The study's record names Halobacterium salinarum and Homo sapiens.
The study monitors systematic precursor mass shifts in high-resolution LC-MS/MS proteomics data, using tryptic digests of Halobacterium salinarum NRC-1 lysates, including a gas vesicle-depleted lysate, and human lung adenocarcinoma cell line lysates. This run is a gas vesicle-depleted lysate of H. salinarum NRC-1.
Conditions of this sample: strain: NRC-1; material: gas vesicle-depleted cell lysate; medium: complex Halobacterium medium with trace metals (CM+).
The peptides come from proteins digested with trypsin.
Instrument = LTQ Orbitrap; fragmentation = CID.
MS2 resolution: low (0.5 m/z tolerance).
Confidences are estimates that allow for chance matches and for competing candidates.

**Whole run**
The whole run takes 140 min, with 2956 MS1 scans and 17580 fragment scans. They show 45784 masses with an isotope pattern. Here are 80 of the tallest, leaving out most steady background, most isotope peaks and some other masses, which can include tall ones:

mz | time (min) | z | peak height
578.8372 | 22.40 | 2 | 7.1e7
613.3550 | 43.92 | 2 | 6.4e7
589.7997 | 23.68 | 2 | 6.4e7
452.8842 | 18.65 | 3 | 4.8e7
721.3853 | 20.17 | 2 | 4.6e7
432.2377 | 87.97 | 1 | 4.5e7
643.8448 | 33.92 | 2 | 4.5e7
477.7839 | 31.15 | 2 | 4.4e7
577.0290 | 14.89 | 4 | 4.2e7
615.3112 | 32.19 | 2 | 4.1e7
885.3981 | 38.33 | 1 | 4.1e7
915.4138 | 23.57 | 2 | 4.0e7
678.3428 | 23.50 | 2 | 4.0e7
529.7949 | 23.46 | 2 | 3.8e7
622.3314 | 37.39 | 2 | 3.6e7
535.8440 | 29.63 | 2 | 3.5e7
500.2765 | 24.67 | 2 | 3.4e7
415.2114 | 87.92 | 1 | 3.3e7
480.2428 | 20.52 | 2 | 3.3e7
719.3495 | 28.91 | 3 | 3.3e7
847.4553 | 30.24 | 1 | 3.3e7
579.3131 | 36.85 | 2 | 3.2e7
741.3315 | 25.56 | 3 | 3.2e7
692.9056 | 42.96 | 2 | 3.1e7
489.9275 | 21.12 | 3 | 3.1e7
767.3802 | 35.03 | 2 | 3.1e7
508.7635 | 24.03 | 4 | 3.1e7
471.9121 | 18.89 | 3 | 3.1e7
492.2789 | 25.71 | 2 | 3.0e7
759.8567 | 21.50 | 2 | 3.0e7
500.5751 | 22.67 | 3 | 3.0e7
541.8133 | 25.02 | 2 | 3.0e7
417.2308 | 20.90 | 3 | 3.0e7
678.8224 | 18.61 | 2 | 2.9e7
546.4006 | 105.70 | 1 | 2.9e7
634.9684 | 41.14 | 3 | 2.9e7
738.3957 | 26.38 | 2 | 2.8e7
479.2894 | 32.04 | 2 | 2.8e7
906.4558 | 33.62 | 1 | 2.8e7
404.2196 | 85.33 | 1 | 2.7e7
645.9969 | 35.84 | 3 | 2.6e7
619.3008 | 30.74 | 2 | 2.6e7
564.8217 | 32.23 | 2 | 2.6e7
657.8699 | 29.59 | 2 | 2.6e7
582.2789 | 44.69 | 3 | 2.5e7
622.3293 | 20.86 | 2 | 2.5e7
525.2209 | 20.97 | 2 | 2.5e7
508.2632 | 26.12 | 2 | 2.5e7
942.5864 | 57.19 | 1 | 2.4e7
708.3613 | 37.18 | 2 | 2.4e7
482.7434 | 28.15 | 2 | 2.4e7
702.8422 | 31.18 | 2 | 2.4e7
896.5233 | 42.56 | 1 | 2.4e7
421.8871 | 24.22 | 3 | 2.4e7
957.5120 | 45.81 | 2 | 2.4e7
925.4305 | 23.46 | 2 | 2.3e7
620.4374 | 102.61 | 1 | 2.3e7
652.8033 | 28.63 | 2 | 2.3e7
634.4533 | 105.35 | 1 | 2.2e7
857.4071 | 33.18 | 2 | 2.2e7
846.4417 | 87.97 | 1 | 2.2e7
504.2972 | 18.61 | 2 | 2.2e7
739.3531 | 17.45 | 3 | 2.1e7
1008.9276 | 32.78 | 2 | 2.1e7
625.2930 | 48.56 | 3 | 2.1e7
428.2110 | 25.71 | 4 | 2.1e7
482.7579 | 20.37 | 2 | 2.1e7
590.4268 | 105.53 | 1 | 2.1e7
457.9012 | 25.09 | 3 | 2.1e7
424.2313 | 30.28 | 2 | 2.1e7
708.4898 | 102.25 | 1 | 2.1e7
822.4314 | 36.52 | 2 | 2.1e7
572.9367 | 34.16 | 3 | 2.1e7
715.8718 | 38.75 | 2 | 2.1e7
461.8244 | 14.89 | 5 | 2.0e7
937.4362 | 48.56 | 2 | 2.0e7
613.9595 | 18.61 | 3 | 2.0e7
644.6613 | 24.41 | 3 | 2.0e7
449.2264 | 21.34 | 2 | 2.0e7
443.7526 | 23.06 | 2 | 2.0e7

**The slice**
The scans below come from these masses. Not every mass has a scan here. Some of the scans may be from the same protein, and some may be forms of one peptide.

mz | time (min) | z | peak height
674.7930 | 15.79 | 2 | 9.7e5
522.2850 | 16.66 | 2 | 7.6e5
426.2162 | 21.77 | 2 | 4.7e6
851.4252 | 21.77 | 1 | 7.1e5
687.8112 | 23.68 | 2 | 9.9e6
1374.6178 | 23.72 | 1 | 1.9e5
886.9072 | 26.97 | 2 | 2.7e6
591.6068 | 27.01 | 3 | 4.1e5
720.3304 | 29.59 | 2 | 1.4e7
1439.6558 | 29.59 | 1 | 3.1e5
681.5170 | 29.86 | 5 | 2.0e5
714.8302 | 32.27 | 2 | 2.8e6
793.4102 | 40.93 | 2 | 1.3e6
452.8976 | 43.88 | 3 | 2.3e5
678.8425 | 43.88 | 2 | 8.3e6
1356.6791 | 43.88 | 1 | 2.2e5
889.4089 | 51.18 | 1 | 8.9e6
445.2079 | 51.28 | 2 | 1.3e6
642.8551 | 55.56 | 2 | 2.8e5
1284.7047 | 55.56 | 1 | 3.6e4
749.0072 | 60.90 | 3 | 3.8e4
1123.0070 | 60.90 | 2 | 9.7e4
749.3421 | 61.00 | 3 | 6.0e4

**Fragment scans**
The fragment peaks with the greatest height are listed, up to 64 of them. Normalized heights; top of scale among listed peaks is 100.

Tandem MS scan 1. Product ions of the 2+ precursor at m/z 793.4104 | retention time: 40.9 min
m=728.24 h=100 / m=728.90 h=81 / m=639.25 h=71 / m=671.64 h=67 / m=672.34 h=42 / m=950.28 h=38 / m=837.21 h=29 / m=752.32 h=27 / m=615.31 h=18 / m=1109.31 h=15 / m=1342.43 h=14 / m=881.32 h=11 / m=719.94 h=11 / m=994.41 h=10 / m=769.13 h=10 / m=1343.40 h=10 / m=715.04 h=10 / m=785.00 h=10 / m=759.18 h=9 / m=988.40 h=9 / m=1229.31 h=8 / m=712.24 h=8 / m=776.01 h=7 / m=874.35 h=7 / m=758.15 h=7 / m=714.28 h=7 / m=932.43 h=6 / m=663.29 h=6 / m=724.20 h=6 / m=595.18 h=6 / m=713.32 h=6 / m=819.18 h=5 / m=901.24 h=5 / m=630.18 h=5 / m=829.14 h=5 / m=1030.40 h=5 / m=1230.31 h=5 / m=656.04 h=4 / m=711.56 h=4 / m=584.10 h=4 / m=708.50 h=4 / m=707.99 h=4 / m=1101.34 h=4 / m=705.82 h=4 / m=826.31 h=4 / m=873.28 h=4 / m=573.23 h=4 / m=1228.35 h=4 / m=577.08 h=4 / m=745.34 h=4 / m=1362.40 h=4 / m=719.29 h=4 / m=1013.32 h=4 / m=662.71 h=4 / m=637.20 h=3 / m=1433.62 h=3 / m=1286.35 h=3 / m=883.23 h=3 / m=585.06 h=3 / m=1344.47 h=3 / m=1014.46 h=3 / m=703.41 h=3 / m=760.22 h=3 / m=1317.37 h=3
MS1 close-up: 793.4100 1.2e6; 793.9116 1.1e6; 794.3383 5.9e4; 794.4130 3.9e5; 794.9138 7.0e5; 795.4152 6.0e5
Fragment assignments:
| m/z | ion |
|---|---|
| 573.23 | b6 |
| 630.18 | b7 +G |
| 873.28 | b9 +KD |
| 671.64 | b13++ |
| 728.24 | b14++ +L |
Best candidate: GAMAELGKDPEEILL [0.85]
Source protein: 2-ketoglutarate ferredoxin oxidoreductase (Beta) (korB, F2Z6I7)

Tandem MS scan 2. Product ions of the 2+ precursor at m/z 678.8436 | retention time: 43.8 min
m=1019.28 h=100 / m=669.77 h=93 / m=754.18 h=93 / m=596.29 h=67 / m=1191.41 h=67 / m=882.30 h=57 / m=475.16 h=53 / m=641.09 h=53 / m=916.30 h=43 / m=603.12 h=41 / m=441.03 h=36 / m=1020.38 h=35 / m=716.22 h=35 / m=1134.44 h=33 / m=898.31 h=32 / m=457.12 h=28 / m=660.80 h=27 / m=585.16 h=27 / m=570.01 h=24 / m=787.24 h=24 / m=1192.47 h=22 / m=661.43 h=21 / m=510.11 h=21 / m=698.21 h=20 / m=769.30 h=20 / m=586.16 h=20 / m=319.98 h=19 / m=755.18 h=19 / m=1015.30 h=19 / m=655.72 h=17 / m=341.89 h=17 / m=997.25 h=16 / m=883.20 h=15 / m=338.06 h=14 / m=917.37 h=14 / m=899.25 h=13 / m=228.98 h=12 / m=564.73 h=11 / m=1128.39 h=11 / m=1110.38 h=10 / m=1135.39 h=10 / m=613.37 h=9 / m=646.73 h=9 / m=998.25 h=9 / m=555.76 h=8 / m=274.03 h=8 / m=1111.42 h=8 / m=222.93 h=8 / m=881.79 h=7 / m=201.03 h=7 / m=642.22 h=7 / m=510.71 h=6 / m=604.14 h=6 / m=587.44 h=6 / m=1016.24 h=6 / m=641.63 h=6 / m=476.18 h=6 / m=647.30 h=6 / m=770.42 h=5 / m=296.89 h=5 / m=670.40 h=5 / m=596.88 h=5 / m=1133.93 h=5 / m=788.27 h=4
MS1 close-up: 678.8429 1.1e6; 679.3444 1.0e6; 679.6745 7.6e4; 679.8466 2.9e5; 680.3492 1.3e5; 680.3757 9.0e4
Fragment assignments:
| m/z | ion |
|---|---|
| 222.93 | y2 +GF |
| 338.06 | y3 +D |
| 475.16 | y4 +H |
| 603.12 | y5 +Q |
| 716.22 | y6 +I |
| 787.24 | y7 +A |
| 916.30 | y8 +E |
| 1015.30 | y9 +V |
| 1128.39 | y10 +L |
| 564.73 | y10++ |
| 228.98 | b2 +DI |
| 341.89 | b3 +L |
| 441.03 | b4 +V |
| 570.01 | b5 +E |
| 641.09 | b6 +A |
| 754.18 | b7 +I |
| 882.30 | b8 +Q |
| 1019.28 | b9 +H |
| 510.11 | b9++ |
| 1134.44 | b10 +D |
| 1191.41 | b11 +G |
| 596.29 | b11++ |
| 319.98 | y3-H2O |
| 457.12 | y4-H2O |
| 585.16 | y5-H2O |
| 698.21 | y6-H2O |
| 997.25 | y9-H2O |
| 1110.38 | y10-H2O |
| 555.76 | y10-H2O++ |
| 201.03 | a2 |
| 669.77 | p-H2O++ |
| 476.18 | y4 isotope |
| 604.14 | y5 isotope |
| 755.18 | b7 isotope |
| 788.27 | y7 isotope |
| 883.20 | b8 isotope |
| 917.37 | y8 isotope |
| 998.25 | y9-H2O isotope |
| 1016.24 | y9 isotope |
| 1020.38 | b9 isotope |
| 1135.39 | b10 isotope |
| 1192.47 | b11 isotope |
Best candidate: DILVEAIQHDGF [0.99]
Source protein: 2-ketoglutarate ferredoxin oxidoreductase (Beta) (korB, F2Z6I7)

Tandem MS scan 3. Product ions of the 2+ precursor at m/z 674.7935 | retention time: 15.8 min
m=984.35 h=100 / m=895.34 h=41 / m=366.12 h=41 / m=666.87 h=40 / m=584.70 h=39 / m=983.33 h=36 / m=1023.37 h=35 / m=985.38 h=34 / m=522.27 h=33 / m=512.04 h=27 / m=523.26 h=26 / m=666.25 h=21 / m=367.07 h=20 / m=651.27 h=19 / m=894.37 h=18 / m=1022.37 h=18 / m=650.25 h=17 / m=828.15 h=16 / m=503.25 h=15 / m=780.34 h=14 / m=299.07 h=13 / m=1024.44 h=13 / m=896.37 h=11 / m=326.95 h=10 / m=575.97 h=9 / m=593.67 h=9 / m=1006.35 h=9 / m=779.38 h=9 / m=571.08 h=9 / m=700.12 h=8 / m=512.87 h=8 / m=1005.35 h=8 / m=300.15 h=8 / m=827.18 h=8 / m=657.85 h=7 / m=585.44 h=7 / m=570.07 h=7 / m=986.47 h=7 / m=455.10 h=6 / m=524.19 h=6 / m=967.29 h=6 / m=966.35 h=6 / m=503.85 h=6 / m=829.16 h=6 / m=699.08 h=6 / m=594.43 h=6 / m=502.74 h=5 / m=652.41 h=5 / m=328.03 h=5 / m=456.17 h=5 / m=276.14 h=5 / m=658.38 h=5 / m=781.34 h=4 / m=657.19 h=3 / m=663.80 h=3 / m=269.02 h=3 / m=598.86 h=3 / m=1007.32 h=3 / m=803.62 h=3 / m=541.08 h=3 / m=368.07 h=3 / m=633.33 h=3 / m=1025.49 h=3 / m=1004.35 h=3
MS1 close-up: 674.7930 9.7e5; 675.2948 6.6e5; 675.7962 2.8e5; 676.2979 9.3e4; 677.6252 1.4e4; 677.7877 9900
Fragment assignments:
| m/z | ion |
|---|---|
| 269.02 | y2 +SY |
| 366.12 | y3 +P |
| 522.27 | y4 +R |
| 650.25 | y5 +Q |
| 779.38 | y6 +E |
| 894.37 | y7 +D |
| 1022.37 | y8 +Q |
| 593.67 | y9++ +Y |
| 326.95 | b2 +YY |
| 455.10 | b3 +Q |
| 570.07 | b4 +D |
| 699.08 | b5 +E |
| 827.18 | b6 +Q |
| 983.33 | b7 +R |
| 1004.35 | y8-H2O |
| 1005.35 | y8-NH3 |
| 966.35 | b7-NH3 |
| 299.07 | a2 |
| 584.70 | b9++ or y9-H2O++ |
Best candidate: YYQDEQRPSY [0.99]
Source protein: 2-ketoglutarate ferredoxin oxidoreductase (Beta) (korB, F2Z6I7)

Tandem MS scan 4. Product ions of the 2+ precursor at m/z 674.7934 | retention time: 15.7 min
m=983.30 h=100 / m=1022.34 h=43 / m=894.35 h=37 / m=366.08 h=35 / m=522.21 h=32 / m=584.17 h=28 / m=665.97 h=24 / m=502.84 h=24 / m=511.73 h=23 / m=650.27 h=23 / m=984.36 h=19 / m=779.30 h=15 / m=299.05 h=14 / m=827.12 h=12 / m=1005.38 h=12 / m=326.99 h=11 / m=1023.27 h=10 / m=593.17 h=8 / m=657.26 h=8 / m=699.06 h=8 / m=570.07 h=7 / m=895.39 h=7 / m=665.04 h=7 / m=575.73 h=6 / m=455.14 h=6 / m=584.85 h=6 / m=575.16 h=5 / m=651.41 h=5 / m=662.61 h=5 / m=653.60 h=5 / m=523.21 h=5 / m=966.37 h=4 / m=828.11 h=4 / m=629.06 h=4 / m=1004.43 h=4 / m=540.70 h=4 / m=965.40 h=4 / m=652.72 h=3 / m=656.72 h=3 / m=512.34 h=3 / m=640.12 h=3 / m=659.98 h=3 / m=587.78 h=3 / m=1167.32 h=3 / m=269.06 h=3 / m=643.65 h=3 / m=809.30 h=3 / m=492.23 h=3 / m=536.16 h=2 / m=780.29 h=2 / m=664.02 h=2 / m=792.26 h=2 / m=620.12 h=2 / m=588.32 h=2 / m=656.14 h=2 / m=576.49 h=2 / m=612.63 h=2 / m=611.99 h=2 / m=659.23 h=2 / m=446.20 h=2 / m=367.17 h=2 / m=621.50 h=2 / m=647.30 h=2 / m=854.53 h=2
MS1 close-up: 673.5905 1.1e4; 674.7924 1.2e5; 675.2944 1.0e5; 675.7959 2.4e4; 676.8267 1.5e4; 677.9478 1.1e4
The same precursor as scan 3 and at about the same time. Recurring here: that scan's y2, y3, y4, y5, y6, y7, y8 and y9++.
Fragment assignments:
| m/z | ion |
|---|---|
| 269.06 | y2 +SY |
| 366.08 | y3 +P |
| 522.21 | y4 +R |
| 650.27 | y5 +Q |
| 779.30 | y6 +E |
| 894.35 | y7 +D |
| 1022.34 | y8 +Q |
| 511.73 | y8++ |
| 593.17 | y9++ +Y |
| 326.99 | b2 +YY |
| 455.14 | b3 +Q |
| 570.07 | b4 +D |
| 827.12 | b6 +EQ |
| 983.30 | b7 +R |
| 1004.43 | y8-H2O |
| 1005.38 | y8-NH3 |
| 502.84 | y8-H2O++ |
| 809.30 | b6-H2O |
| 965.40 | b7-H2O |
| 966.37 | b7-NH3 |
| 299.05 | a2 |
| 584.17 | b9++ or y9-H2O++ |
| 665.97 | p-H2O++ |
| 367.17 | y3 isotope |
| 523.21 | y4 isotope |
| 651.41 | y5 isotope |
| 780.29 | y6 isotope |
| 828.11 | b6 isotope |
| 895.39 | y7 isotope |
| 984.36 | b7 isotope |
| 1023.27 | y8 isotope |
Best candidate: YYQDEQRPSY [0.99]
Source protein: 2-ketoglutarate ferredoxin oxidoreductase (Beta) (korB, F2Z6I7)

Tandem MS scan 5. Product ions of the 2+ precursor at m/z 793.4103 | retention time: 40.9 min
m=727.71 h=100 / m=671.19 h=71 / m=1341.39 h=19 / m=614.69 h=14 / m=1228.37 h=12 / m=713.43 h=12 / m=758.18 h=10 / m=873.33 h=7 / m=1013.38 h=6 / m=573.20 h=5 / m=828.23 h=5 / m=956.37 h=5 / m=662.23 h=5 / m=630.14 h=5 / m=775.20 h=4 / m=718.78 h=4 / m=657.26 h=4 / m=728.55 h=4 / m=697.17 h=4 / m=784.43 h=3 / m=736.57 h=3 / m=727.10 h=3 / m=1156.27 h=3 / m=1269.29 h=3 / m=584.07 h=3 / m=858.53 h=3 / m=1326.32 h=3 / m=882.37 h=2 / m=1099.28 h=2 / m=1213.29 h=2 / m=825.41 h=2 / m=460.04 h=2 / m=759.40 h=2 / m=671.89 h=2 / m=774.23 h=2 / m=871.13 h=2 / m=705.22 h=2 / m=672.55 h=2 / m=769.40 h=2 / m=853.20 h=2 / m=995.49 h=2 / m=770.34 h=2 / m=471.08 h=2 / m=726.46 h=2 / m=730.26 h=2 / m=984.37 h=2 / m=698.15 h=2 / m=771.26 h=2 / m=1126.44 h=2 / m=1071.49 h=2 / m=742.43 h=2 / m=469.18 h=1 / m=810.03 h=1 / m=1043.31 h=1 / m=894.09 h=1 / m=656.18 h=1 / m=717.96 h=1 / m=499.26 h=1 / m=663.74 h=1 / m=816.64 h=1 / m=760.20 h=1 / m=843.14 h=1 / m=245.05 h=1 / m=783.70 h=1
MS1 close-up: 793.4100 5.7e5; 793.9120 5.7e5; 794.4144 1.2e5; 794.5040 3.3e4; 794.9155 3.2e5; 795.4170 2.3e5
The same precursor as scan 1 and at about the same time. The peaks in common include that scan's b6, b7, b9 and b13++.
Fragment assignments:
| m/z | ion |
|---|---|
| 713.43 | y6 |
| 828.23 | y7 +D |
| 956.37 | y8 +K |
| 1013.38 | y9 +G |
| 460.04 | b5 |
| 573.20 | b6 +L |
| 630.14 | b7 +G |
| 758.18 | b8 +K |
| 873.33 | b9 +D |
| 1099.28 | b11 +PE |
| 1228.37 | b12 +E |
| 614.69 | b12++ |
| 1341.39 | b13 +I |
| 671.19 | b13++ |
| 727.71 | b14++ +L |
| 784.43 | p-H2O++ |
Best candidate: GAMAELGKDPEEILL [0.99]
Source protein: 2-ketoglutarate ferredoxin oxidoreductase (Beta) (korB, F2Z6I7)

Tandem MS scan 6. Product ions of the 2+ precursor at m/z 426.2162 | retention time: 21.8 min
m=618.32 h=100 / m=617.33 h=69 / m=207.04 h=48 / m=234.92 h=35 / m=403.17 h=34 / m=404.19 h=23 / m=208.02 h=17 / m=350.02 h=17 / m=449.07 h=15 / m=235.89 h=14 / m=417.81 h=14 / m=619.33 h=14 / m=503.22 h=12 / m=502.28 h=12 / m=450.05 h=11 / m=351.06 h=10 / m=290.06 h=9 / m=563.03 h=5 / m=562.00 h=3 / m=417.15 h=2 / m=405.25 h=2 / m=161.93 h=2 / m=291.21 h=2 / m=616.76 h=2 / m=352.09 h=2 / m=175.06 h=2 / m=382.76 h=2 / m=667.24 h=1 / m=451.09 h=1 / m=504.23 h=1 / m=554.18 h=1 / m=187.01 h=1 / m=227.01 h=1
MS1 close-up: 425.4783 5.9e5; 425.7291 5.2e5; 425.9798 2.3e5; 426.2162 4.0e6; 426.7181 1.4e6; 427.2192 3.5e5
Fragment assignments:
| m/z | ion |
|---|---|
| 290.06 | y2 +DR |
| 403.17 | y3 +I |
| 502.28 | y4 +V |
| 617.33 | y5 +D |
| 234.92 | b2 +SF |
| 350.02 | b3 +D |
| 449.07 | b4 +V |
| 562.00 | b5 +I |
| 207.04 | a2 |
| 417.15 | p-H2O++ |
Best candidate: SFDVIDR [0.99]
Source protein: 2-ketoglutarate ferredoxin oxidoreductase (Beta) (korB, F2Z6I7)

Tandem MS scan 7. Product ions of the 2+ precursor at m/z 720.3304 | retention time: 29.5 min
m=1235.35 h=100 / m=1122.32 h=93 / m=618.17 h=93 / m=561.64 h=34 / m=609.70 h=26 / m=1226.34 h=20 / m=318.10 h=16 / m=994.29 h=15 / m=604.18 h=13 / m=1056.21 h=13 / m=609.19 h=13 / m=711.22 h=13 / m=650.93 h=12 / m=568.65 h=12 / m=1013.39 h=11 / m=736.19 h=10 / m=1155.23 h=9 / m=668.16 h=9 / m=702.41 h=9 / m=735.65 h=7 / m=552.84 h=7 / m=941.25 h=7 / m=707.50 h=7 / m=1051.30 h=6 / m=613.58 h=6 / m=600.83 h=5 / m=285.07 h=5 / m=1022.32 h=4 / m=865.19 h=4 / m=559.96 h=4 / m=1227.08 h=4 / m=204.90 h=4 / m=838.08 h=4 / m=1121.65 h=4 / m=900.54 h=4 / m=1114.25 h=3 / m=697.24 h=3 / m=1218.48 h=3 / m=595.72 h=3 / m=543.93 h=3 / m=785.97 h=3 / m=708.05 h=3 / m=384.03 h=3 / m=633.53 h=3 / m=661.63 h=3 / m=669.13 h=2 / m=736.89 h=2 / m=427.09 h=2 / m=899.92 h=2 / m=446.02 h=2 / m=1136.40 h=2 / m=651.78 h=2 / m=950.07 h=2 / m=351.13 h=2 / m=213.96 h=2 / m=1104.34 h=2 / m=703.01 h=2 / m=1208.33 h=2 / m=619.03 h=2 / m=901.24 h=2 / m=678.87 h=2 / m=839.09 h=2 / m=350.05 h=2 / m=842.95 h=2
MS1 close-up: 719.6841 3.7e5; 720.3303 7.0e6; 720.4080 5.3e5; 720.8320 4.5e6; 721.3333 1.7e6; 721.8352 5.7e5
Fragment assignments:
| m/z | ion |
|---|---|
| 204.90 | y1 +W |
| 318.10 | y2 +L |
| 446.02 | y4 +GA |
| 941.25 | y8 |
| 1056.21 | y9 +D |
| 1155.23 | y10 +V |
| 1226.34 | y11 +A |
| 613.58 | y11++ |
| 213.96 | b2 +NV |
| 285.07 | b3 +A |
| 384.03 | b4 +V |
| 865.19 | b8 |
| 994.29 | b9 +E |
| 1051.30 | b10 +G |
| 1122.32 | b11 +A |
| 561.64 | b11++ |
| 1235.35 | b12 +L |
| 618.17 | b12++ |
| 1208.33 | y11-H2O |
| 1104.34 | b11-H2O |
| 1218.48 | b12-NH3 |
| 609.19 | b12-H2O++ |
| 711.22 | p-H2O++ |
Best candidate: NVAVDNHDEGALW [0.99]
Source protein: Superoxide dismutase [Mn] 1 (sod1, P09737) (or a close relative)

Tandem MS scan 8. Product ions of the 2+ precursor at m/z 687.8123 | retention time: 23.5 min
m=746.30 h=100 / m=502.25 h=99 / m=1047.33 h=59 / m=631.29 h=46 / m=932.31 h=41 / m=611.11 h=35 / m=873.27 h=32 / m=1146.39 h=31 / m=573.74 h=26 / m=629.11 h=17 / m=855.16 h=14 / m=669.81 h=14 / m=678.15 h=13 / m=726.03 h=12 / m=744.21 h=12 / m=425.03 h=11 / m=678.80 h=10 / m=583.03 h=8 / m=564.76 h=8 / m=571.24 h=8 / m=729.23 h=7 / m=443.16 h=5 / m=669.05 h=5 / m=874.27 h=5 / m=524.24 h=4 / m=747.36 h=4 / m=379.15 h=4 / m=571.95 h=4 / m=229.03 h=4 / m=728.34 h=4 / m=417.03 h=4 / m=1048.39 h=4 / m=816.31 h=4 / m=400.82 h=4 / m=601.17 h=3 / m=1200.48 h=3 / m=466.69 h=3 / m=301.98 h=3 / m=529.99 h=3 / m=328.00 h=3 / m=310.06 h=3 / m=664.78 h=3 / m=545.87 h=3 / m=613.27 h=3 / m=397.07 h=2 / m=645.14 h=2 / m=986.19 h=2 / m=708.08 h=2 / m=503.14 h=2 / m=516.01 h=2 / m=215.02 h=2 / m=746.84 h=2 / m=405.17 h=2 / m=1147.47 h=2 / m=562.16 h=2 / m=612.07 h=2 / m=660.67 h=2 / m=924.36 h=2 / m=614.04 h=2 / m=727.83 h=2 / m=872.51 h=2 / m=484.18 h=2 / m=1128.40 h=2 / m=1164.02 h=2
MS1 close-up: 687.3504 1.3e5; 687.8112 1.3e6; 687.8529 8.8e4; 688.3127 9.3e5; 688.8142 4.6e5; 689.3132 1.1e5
Fragment assignments:
| m/z | ion |
|---|---|
| 405.17 | y3 +TER |
| 502.25 | y4 +P |
| 631.29 | y5 +E |
| 746.30 | y6 +D |
| 932.31 | y7 +W |
| 466.69 | y7++ |
| 1047.33 | y8 +D |
| 524.24 | y8++ |
| 1146.39 | y9 +V |
| 573.74 | y9++ |
| 229.03 | b2 +EV |
| 328.00 | b3 +V |
| 443.16 | b4 +D |
| 629.11 | b5 +W |
| 744.21 | b6 +D |
| 873.27 | b7 +E |
| 1200.48 | b10 +PTE |
| 484.18 | y4-H2O |
| 613.27 | y5-H2O |
| 728.34 | y6-H2O |
| 729.23 | y6-NH3 |
| 1128.40 | y9-H2O |
| 310.06 | b3-H2O |
| 425.03 | b4-H2O |
| 611.11 | b5-H2O |
| 855.16 | b7-H2O |
| 601.17 | a5 |
| 678.80 | p-H2O++ |
| 503.14 | y4 isotope |
| 612.07 | b5-H2O isotope |
| 874.27 | b7 isotope |
| 1048.39 | y8 isotope |
| 1147.47 | y9 isotope |
Best candidate: EVVDWDEPTER [0.99]
Source protein: Superoxide dismutase [Mn] 1 (sod1, P09737)

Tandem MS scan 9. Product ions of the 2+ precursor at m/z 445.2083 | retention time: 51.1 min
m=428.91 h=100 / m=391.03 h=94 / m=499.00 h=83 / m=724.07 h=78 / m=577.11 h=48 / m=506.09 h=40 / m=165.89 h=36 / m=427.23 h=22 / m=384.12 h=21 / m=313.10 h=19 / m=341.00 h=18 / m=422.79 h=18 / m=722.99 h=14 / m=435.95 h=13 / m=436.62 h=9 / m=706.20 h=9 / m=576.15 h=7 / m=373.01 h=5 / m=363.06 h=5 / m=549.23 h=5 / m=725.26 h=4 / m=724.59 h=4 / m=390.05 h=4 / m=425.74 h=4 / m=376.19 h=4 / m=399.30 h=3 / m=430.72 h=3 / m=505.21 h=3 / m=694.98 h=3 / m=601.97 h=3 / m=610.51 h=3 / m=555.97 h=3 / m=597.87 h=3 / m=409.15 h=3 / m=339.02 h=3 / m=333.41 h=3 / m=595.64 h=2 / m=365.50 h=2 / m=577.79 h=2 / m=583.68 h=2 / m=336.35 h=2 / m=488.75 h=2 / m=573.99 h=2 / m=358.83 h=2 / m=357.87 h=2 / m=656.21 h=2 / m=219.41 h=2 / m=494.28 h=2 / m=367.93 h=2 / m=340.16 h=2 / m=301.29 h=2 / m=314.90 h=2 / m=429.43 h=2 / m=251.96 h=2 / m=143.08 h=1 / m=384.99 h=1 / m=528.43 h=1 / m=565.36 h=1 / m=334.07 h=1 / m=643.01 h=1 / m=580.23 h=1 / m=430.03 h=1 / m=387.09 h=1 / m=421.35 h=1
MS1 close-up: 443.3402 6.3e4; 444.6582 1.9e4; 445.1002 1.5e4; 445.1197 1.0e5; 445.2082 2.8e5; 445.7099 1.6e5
Fragment assignments:
| m/z | ion |
|---|---|
| 165.89 | y1 +F |
| 313.10 | y2 +F |
| 384.12 | y3 +A |
| 499.00 | y4 +D |
| 391.03 | b4 |
| 506.09 | b5 +D |
| 577.11 | b6 +A |
| 724.07 | b7 +F |
| 373.01 | b4-H2O |
| 706.20 | b7-H2O |
| 363.06 | a4 |
| 435.95 | p-H2O++ |
| 384.99 | y3 isotope |
Best candidate: GSFVDAFF [0.98]
Source protein: Superoxide dismutase [Mn] 1 (sod1, P09737) (or a close relative)

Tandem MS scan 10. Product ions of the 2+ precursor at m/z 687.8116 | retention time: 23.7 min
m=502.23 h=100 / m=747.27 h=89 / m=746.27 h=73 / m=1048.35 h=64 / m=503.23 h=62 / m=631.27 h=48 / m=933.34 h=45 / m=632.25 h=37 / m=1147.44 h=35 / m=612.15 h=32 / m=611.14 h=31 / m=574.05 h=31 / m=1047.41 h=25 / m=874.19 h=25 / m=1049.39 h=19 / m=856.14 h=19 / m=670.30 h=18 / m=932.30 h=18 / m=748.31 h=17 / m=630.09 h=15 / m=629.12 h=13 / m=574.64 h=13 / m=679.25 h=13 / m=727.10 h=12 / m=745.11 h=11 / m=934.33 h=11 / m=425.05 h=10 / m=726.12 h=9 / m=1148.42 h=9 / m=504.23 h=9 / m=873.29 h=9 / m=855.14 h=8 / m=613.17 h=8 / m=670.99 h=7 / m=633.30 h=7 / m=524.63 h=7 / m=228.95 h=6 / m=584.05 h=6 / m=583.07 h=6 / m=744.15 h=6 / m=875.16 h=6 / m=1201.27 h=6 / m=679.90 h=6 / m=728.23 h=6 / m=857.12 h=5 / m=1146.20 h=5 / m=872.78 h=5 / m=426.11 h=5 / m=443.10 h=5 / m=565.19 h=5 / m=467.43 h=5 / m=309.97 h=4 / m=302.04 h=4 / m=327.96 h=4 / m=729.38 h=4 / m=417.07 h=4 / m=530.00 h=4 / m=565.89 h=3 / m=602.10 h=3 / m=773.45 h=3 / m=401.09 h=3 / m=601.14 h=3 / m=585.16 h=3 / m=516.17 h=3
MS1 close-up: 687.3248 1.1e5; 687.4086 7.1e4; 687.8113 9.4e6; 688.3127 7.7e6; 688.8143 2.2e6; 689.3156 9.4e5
Same precursor as scan 8 and at about the same time. Recurring here: scan 8's b6, b7, y4, y5, y6, y7, y8 and y9++.
Fragment assignments:
| m/z | ion |
|---|---|
| 502.23 | y4 |
| 631.27 | y5 +E |
| 746.27 | y6 +D |
| 932.30 | y7 +W |
| 1047.41 | y8 +D |
| 574.05 | y9++ +V |
| 228.95 | b2 +EV |
| 443.10 | b4 +VD |
| 629.12 | b5 +W |
| 744.15 | b6 +D |
| 873.29 | b7 +E |
| 425.05 | b4-H2O |
Best candidate: EVVDWDEPTER [0.99]
Source protein: Superoxide dismutase [Mn] 1 (sod1, P09737)

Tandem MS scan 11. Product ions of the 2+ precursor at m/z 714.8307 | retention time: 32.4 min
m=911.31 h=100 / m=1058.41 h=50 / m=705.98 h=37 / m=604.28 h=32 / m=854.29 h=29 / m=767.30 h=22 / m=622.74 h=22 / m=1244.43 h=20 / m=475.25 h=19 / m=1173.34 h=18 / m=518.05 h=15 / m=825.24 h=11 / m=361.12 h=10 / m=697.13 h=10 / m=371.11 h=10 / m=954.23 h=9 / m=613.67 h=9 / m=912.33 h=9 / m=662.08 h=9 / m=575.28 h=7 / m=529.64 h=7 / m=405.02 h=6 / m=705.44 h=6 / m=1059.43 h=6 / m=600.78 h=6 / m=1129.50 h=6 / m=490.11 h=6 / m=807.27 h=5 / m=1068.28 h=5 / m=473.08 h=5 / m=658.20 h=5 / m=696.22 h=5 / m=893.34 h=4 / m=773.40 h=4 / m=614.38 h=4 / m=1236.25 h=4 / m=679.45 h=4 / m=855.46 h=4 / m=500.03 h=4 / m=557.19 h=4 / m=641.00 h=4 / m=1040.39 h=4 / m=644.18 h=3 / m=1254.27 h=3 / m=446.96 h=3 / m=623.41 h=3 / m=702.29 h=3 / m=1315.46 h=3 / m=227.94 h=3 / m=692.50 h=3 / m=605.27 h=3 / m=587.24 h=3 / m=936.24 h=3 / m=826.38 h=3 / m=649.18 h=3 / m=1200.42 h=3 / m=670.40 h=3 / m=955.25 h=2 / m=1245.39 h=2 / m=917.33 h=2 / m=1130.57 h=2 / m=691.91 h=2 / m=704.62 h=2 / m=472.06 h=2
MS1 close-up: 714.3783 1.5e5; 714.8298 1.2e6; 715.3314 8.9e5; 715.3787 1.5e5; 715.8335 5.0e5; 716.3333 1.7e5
Fragment assignments:
| m/z | ion |
|---|---|
| 361.12 | y2 +WR |
| 475.25 | y3 +N |
| 604.28 | y4 +E |
| 767.30 | y5 +Y |
| 854.29 | y6 +S |
| 911.31 | y7 +G |
| 1058.41 | y8 +F |
| 529.64 | y8++ |
| 1173.34 | y9 +D |
| 1244.43 | y10 +A |
| 622.74 | y10++ |
| 1315.46 | y11 +A |
| 658.20 | y11++ |
| 371.11 | b4 |
| 518.05 | b5 +F |
| 575.28 | b6 +G |
| 662.08 | b7 +S |
| 825.24 | b8 +Y |
| 954.23 | b9 +E |
| 1068.28 | b10 +N |
| 893.34 | y7-H2O |
| 613.67 | y10-H2O++ |
| 557.19 | b6-H2O |
| 644.18 | b7-H2O |
| 807.27 | b8-H2O |
| 936.24 | b9-H2O |
| 490.11 | a5 |
| 705.98 | p-H2O++ |
| 605.27 | y4 isotope |
| 826.38 | b8 isotope |
| 855.46 | y6 isotope |
| 912.33 | y7 isotope |
| 955.25 | b9 isotope |
| 1059.43 | y8 isotope |
| 1245.39 | y10 isotope |
Best candidate: IAADFGSYENWR [0.99]
Source protein: Superoxide dismutase [Mn] 1 (sod1, P09737) (or a close relative)

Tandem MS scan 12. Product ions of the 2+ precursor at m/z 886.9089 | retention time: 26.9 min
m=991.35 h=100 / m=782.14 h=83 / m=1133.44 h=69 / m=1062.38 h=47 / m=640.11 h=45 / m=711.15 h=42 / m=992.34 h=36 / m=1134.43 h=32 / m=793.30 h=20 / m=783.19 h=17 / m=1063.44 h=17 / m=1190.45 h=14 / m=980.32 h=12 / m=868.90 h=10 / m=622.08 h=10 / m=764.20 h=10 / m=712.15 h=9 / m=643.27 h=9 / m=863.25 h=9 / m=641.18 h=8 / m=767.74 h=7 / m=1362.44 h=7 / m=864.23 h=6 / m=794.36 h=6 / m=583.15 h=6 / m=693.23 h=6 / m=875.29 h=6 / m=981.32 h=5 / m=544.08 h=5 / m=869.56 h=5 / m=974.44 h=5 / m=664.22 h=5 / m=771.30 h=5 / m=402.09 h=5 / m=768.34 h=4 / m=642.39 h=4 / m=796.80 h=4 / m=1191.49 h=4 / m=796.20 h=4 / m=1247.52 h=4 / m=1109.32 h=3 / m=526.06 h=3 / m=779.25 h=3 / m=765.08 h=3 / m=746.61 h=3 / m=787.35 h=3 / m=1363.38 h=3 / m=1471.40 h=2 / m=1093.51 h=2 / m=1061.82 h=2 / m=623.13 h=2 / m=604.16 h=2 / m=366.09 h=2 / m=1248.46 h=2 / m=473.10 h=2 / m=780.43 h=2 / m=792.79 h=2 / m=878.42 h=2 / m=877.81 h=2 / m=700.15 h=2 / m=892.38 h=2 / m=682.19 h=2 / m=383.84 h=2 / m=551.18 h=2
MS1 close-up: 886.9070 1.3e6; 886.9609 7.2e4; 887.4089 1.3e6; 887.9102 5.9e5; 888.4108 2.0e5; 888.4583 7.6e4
Fragment assignments:
| m/z | ion |
|---|---|
| 526.06 | y5 |
| 583.15 | y6 +G |
| 640.11 | y7 +G |
| 711.15 | y8 +A |
| 782.14 | y9 +A |
| 980.32 | y11 +VV |
| 1109.32 | y12 +E |
| 551.18 | b5 |
| 664.22 | b6 +L |
| 793.30 | b7 +E |
| 892.38 | b8 +V |
| 991.35 | b9 +V |
| 1062.38 | b10 +A |
| 1133.44 | b11 +A |
| 1190.45 | b12 +G |
| 1247.52 | b13 +G |
| 1362.44 | b14 +D |
| 622.08 | y7-H2O |
| 764.20 | y9-H2O |
| 863.25 | y10-H2O |
| 875.29 | b8-NH3 |
| 974.44 | b9-NH3 |
| 623.13 | y7-H2O isotope |
| 641.18 | y7 isotope |
| 712.15 | y8 isotope |
| 765.08 | y9-H2O isotope |
| 783.19 | y9 isotope |
| 794.36 | b7 isotope |
| 981.32 | y11 isotope |
| 992.34 | b9 isotope |
| 1063.44 | b10 isotope |
| 1134.43 | b11 isotope |
| 1191.49 | b12 isotope |
| 1248.46 | b13 isotope |
| 1363.38 | b14 isotope |
Best candidate: LANHDLEVVAAGGDGDGY [0.99]
Source protein: 2-ketoglutarate ferredoxin oxidoreductase (Beta) (korB, F2Z6I7)

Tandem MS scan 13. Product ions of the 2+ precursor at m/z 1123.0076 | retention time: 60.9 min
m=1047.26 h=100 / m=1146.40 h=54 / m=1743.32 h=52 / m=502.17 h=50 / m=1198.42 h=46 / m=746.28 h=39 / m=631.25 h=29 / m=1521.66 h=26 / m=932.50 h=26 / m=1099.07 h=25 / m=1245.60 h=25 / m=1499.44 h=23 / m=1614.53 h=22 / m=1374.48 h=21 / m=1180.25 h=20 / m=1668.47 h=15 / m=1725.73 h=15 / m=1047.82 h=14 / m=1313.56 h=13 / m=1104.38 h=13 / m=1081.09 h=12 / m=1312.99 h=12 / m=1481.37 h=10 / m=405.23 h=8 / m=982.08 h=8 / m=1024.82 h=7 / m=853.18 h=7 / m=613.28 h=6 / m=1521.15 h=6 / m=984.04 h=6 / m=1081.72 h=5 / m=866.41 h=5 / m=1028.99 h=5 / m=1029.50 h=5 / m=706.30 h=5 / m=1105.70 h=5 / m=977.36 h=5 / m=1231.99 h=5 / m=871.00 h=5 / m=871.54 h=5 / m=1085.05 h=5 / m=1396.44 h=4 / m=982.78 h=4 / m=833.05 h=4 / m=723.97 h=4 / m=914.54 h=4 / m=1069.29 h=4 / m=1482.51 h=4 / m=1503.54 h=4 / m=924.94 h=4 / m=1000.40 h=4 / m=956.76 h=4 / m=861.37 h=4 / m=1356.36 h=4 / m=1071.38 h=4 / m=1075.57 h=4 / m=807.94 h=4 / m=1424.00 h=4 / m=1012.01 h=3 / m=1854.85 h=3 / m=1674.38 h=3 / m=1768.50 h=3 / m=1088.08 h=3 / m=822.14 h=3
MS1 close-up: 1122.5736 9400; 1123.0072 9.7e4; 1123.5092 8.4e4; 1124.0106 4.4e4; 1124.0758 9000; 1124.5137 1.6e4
Against scan 8, this peptide measures about 870.39 Da heavier. The peaks in common include scan 8's y3, y4, y5, y6, y7, y8 and y9. Moved by the same mass: scan 8's b3 to 1198.42 (b11 here), b4 to 1313.56 (b12 here), b5 to 1499.44 (b13 here), b6 to 1614.53 (b14 here), b7 to 1743.32 (b15 here).
Fragment assignments:
| m/z | ion |
|---|---|
| 405.23 | y3 +TER |
| 502.17 | y4 +P |
| 631.25 | y5 +E |
| 746.28 | y6 +D |
| 932.50 | y7 +W |
| 1047.26 | y8 +D |
| 1146.40 | y9 +V |
| 1245.60 | y10 +V |
| 1374.48 | y11 +E |
| 1521.66 | y12 +F |
| 1668.47 | y13 +F |
| 1854.85 | y15 +DA |
| 977.36 | y16++ +V |
| 871.54 | b8 |
| 1000.40 | b9 +E |
| 1198.42 | b11 +VV |
| 1313.56 | b12 +D |
| 1499.44 | b13 +W |
| 1614.53 | b14 +D |
| 1743.32 | b15 +E |
| 613.28 | y5-H2O |
| 1503.54 | y12-H2O |
| 706.30 | b7-H2O |
| 853.18 | b8-H2O |
| 1725.73 | b15-H2O |
| 1071.38 | a10 |
Best candidate: GSFVDAFFEVVDWDEPTER [0.99]
Source protein: Superoxide dismutase [Mn] 1 (sod1, P09737)

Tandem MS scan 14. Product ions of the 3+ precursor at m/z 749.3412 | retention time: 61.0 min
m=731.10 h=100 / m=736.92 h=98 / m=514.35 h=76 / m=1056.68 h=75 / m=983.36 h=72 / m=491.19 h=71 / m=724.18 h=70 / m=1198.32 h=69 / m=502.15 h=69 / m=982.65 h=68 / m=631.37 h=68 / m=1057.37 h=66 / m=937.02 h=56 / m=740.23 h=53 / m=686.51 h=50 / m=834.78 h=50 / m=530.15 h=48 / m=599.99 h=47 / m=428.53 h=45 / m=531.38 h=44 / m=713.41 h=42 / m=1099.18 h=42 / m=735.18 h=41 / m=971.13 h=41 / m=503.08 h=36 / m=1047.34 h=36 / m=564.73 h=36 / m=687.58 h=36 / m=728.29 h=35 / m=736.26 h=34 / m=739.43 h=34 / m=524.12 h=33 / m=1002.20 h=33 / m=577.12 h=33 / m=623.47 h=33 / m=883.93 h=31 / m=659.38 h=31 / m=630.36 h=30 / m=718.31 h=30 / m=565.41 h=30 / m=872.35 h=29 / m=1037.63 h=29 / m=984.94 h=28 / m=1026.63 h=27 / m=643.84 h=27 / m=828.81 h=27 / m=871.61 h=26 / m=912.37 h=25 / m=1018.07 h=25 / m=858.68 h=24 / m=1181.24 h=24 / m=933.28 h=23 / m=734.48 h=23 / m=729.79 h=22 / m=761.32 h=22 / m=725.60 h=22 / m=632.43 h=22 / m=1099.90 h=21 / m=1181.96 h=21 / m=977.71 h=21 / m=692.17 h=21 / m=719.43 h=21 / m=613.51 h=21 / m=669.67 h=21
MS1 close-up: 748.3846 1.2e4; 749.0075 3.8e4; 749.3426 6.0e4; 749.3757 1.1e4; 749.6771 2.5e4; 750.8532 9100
Fragment assignments:
| m/z | ion |
|---|---|
| 502.15 | y4 |
| 631.37 | y5 +E |
| 1047.34 | y8 +DWD |
| 623.47 | y10++ +VV |
| 761.32 | y12++ +FE |
| 834.78 | y13++ +F |
| 977.71 | y16++ +VDA |
| 577.12 | b6 |
| 724.18 | b7 +F |
| 1198.32 | b11 |
| 599.99 | b11++ |
| 872.35 | b15++ |
| 632.43 | y5 isotope |
Best candidate: GSFVDAFFEVVDWDEPTER as its M+1 isotope [0.99]
Source protein: Superoxide dismutase [Mn] 1 (sod1, P09737)

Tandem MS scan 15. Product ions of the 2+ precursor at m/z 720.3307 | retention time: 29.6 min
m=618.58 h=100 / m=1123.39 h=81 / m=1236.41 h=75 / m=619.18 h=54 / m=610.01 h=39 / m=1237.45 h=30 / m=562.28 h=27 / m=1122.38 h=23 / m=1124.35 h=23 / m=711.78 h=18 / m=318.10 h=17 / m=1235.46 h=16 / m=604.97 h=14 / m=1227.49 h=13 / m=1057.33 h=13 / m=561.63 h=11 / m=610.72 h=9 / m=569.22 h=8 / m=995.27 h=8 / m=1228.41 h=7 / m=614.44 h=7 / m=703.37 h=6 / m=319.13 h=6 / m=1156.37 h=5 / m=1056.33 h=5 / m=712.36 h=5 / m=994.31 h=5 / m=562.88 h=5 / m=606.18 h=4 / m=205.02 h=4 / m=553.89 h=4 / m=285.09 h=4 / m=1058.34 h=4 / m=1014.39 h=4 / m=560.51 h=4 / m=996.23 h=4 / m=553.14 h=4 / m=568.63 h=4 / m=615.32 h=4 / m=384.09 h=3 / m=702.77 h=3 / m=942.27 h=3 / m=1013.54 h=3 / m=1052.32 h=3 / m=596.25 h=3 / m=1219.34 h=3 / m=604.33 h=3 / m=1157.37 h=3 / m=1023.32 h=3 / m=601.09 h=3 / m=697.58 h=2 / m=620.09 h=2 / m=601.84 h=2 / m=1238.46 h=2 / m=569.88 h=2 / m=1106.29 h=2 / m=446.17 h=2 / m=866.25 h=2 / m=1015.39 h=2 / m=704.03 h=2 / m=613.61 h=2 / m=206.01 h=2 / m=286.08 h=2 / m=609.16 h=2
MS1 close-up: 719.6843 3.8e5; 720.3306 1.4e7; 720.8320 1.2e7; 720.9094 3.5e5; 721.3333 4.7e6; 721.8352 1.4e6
The same precursor as scan 7 and at about the same time. The peaks in common include scan 7's b11, b11++, b12, b12++, y1, y2, y4 and y9.
Fragment assignments:
| m/z | ion |
|---|---|
| 205.02 | y1 +W |
| 318.10 | y2 +L |
| 446.17 | y4 +GA |
| 1056.33 | y9 |
| 285.09 | b3 +NVA |
| 384.09 | b4 +V |
| 994.31 | b9 |
| 1122.38 | b11 +GA |
| 561.63 | b11++ |
| 1235.46 | b12 +L |
| 618.58 | b12++ |
| 569.22 | y10-H2O++ |
| 604.97 | y11-H2O++ |
| 596.25 | b6-NH3 |
| 1023.32 | a10 |
Best candidate: NVAVDNHDEGALW [0.95]
Source protein: Superoxide dismutase [Mn] 1 (sod1, P09737) (or a close relative)

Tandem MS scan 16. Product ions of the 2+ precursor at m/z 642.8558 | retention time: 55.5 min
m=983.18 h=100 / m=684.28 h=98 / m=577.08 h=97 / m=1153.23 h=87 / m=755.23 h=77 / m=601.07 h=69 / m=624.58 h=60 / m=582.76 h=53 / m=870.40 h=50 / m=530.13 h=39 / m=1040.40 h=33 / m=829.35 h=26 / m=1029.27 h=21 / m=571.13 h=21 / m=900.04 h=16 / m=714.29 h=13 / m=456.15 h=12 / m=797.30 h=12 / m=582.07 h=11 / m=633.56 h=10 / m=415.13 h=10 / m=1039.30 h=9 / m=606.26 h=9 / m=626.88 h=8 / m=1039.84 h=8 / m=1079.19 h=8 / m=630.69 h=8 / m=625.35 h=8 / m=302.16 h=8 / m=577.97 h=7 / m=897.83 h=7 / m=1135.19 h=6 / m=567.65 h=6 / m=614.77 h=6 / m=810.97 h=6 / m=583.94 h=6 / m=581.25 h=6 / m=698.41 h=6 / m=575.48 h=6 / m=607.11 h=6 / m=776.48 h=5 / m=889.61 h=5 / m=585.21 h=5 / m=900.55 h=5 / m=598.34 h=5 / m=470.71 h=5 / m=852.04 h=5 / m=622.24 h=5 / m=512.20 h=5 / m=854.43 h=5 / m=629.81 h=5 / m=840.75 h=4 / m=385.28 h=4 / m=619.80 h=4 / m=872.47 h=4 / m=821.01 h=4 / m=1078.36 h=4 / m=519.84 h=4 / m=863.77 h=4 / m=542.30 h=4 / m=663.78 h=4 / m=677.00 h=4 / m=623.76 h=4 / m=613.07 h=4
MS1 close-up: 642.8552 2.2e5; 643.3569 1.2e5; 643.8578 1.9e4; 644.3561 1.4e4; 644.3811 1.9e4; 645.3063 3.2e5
Fragment assignments:
| m/z | ion |
|---|---|
| 302.16 | y3 +GLL |
| 415.13 | y4 +L |
| 530.13 | y5 +D |
| 601.07 | y6 +A |
| 714.29 | y7 +L |
| 829.35 | y8 +D |
| 1029.27 | y10 +EA |
| 456.15 | b5 |
| 571.13 | b6 +D |
| 684.28 | b7 +L |
| 755.23 | b8 +A |
| 870.40 | b9 +D |
| 983.18 | b10 +L |
| 1040.40 | b11 +G |
| 1153.23 | b12 +L |
| 512.20 | y5-H2O |
| 633.56 | p-H2O++ |
Best candidate: AALEADLADLGLL [0.99]
Source protein: Uncharacterized DapA-like lyase VNG_0444G (dapAL, Q9HS19)

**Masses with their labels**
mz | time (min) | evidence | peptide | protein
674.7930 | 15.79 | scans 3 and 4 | YYQDEQRPSY | korB
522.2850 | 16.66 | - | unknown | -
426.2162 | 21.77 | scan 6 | SFDVIDR | korB
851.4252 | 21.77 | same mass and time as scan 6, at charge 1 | SFDVIDR | korB
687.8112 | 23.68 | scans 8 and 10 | EVVDWDEPTER | sod1
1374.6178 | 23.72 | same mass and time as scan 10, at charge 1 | EVVDWDEPTER | sod1
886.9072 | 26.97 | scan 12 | LANHDLEVVAAGGDGDGY | korB
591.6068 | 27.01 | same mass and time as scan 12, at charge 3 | LANHDLEVVAAGGDGDGY | korB
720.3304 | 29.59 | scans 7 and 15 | NVAVDNHDEGALW | sod1 (or a close relative)
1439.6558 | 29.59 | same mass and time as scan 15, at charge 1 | NVAVDNHDEGALW | sod1 (or a close relative)
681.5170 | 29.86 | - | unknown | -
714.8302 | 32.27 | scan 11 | IAADFGSYENWR | sod1 (or a close relative)
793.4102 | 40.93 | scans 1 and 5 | GAMAELGKDPEEILL | korB
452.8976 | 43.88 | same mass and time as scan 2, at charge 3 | DILVEAIQHDGF | korB
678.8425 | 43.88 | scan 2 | DILVEAIQHDGF | korB
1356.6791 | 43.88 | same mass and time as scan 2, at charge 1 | DILVEAIQHDGF | korB
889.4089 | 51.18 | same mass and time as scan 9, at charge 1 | GSFVDAFF | sod1 (or a close relative)
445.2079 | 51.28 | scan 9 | GSFVDAFF | sod1 (or a close relative)
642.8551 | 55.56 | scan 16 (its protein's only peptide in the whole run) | AALEADLADLGLL | dapAL (rests on one peptide)
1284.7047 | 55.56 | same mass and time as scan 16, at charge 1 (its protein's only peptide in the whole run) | AALEADLADLGLL | dapAL (rests on one peptide)
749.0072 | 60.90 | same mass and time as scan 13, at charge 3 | GSFVDAFFEVVDWDEPTER | sod1
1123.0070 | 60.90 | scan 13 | GSFVDAFFEVVDWDEPTER | sod1
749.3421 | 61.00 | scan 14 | GSFVDAFFEVVDWDEPTER as its M+1 isotope | sod1

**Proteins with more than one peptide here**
- Scans 1, 2, 3, 4, 5, 6 and 12: 5 peptides of 2-ketoglutarate ferredoxin oxidoreductase (Beta) (korB, F2Z6I7). These scans cover residues 44-58, 93-110, 193-204, 266-275 and 304-310 of its 312 residues.
- Scans 7, 8, 9, 10, 11, 13, 14 and 15: 5 peptides of Superoxide dismutase [Mn] 1 (sod1, P09737). These scans cover residues 99-110, 137-149 and 173-191 of its 200 residues. 3 of the peptides could also come from a close relative.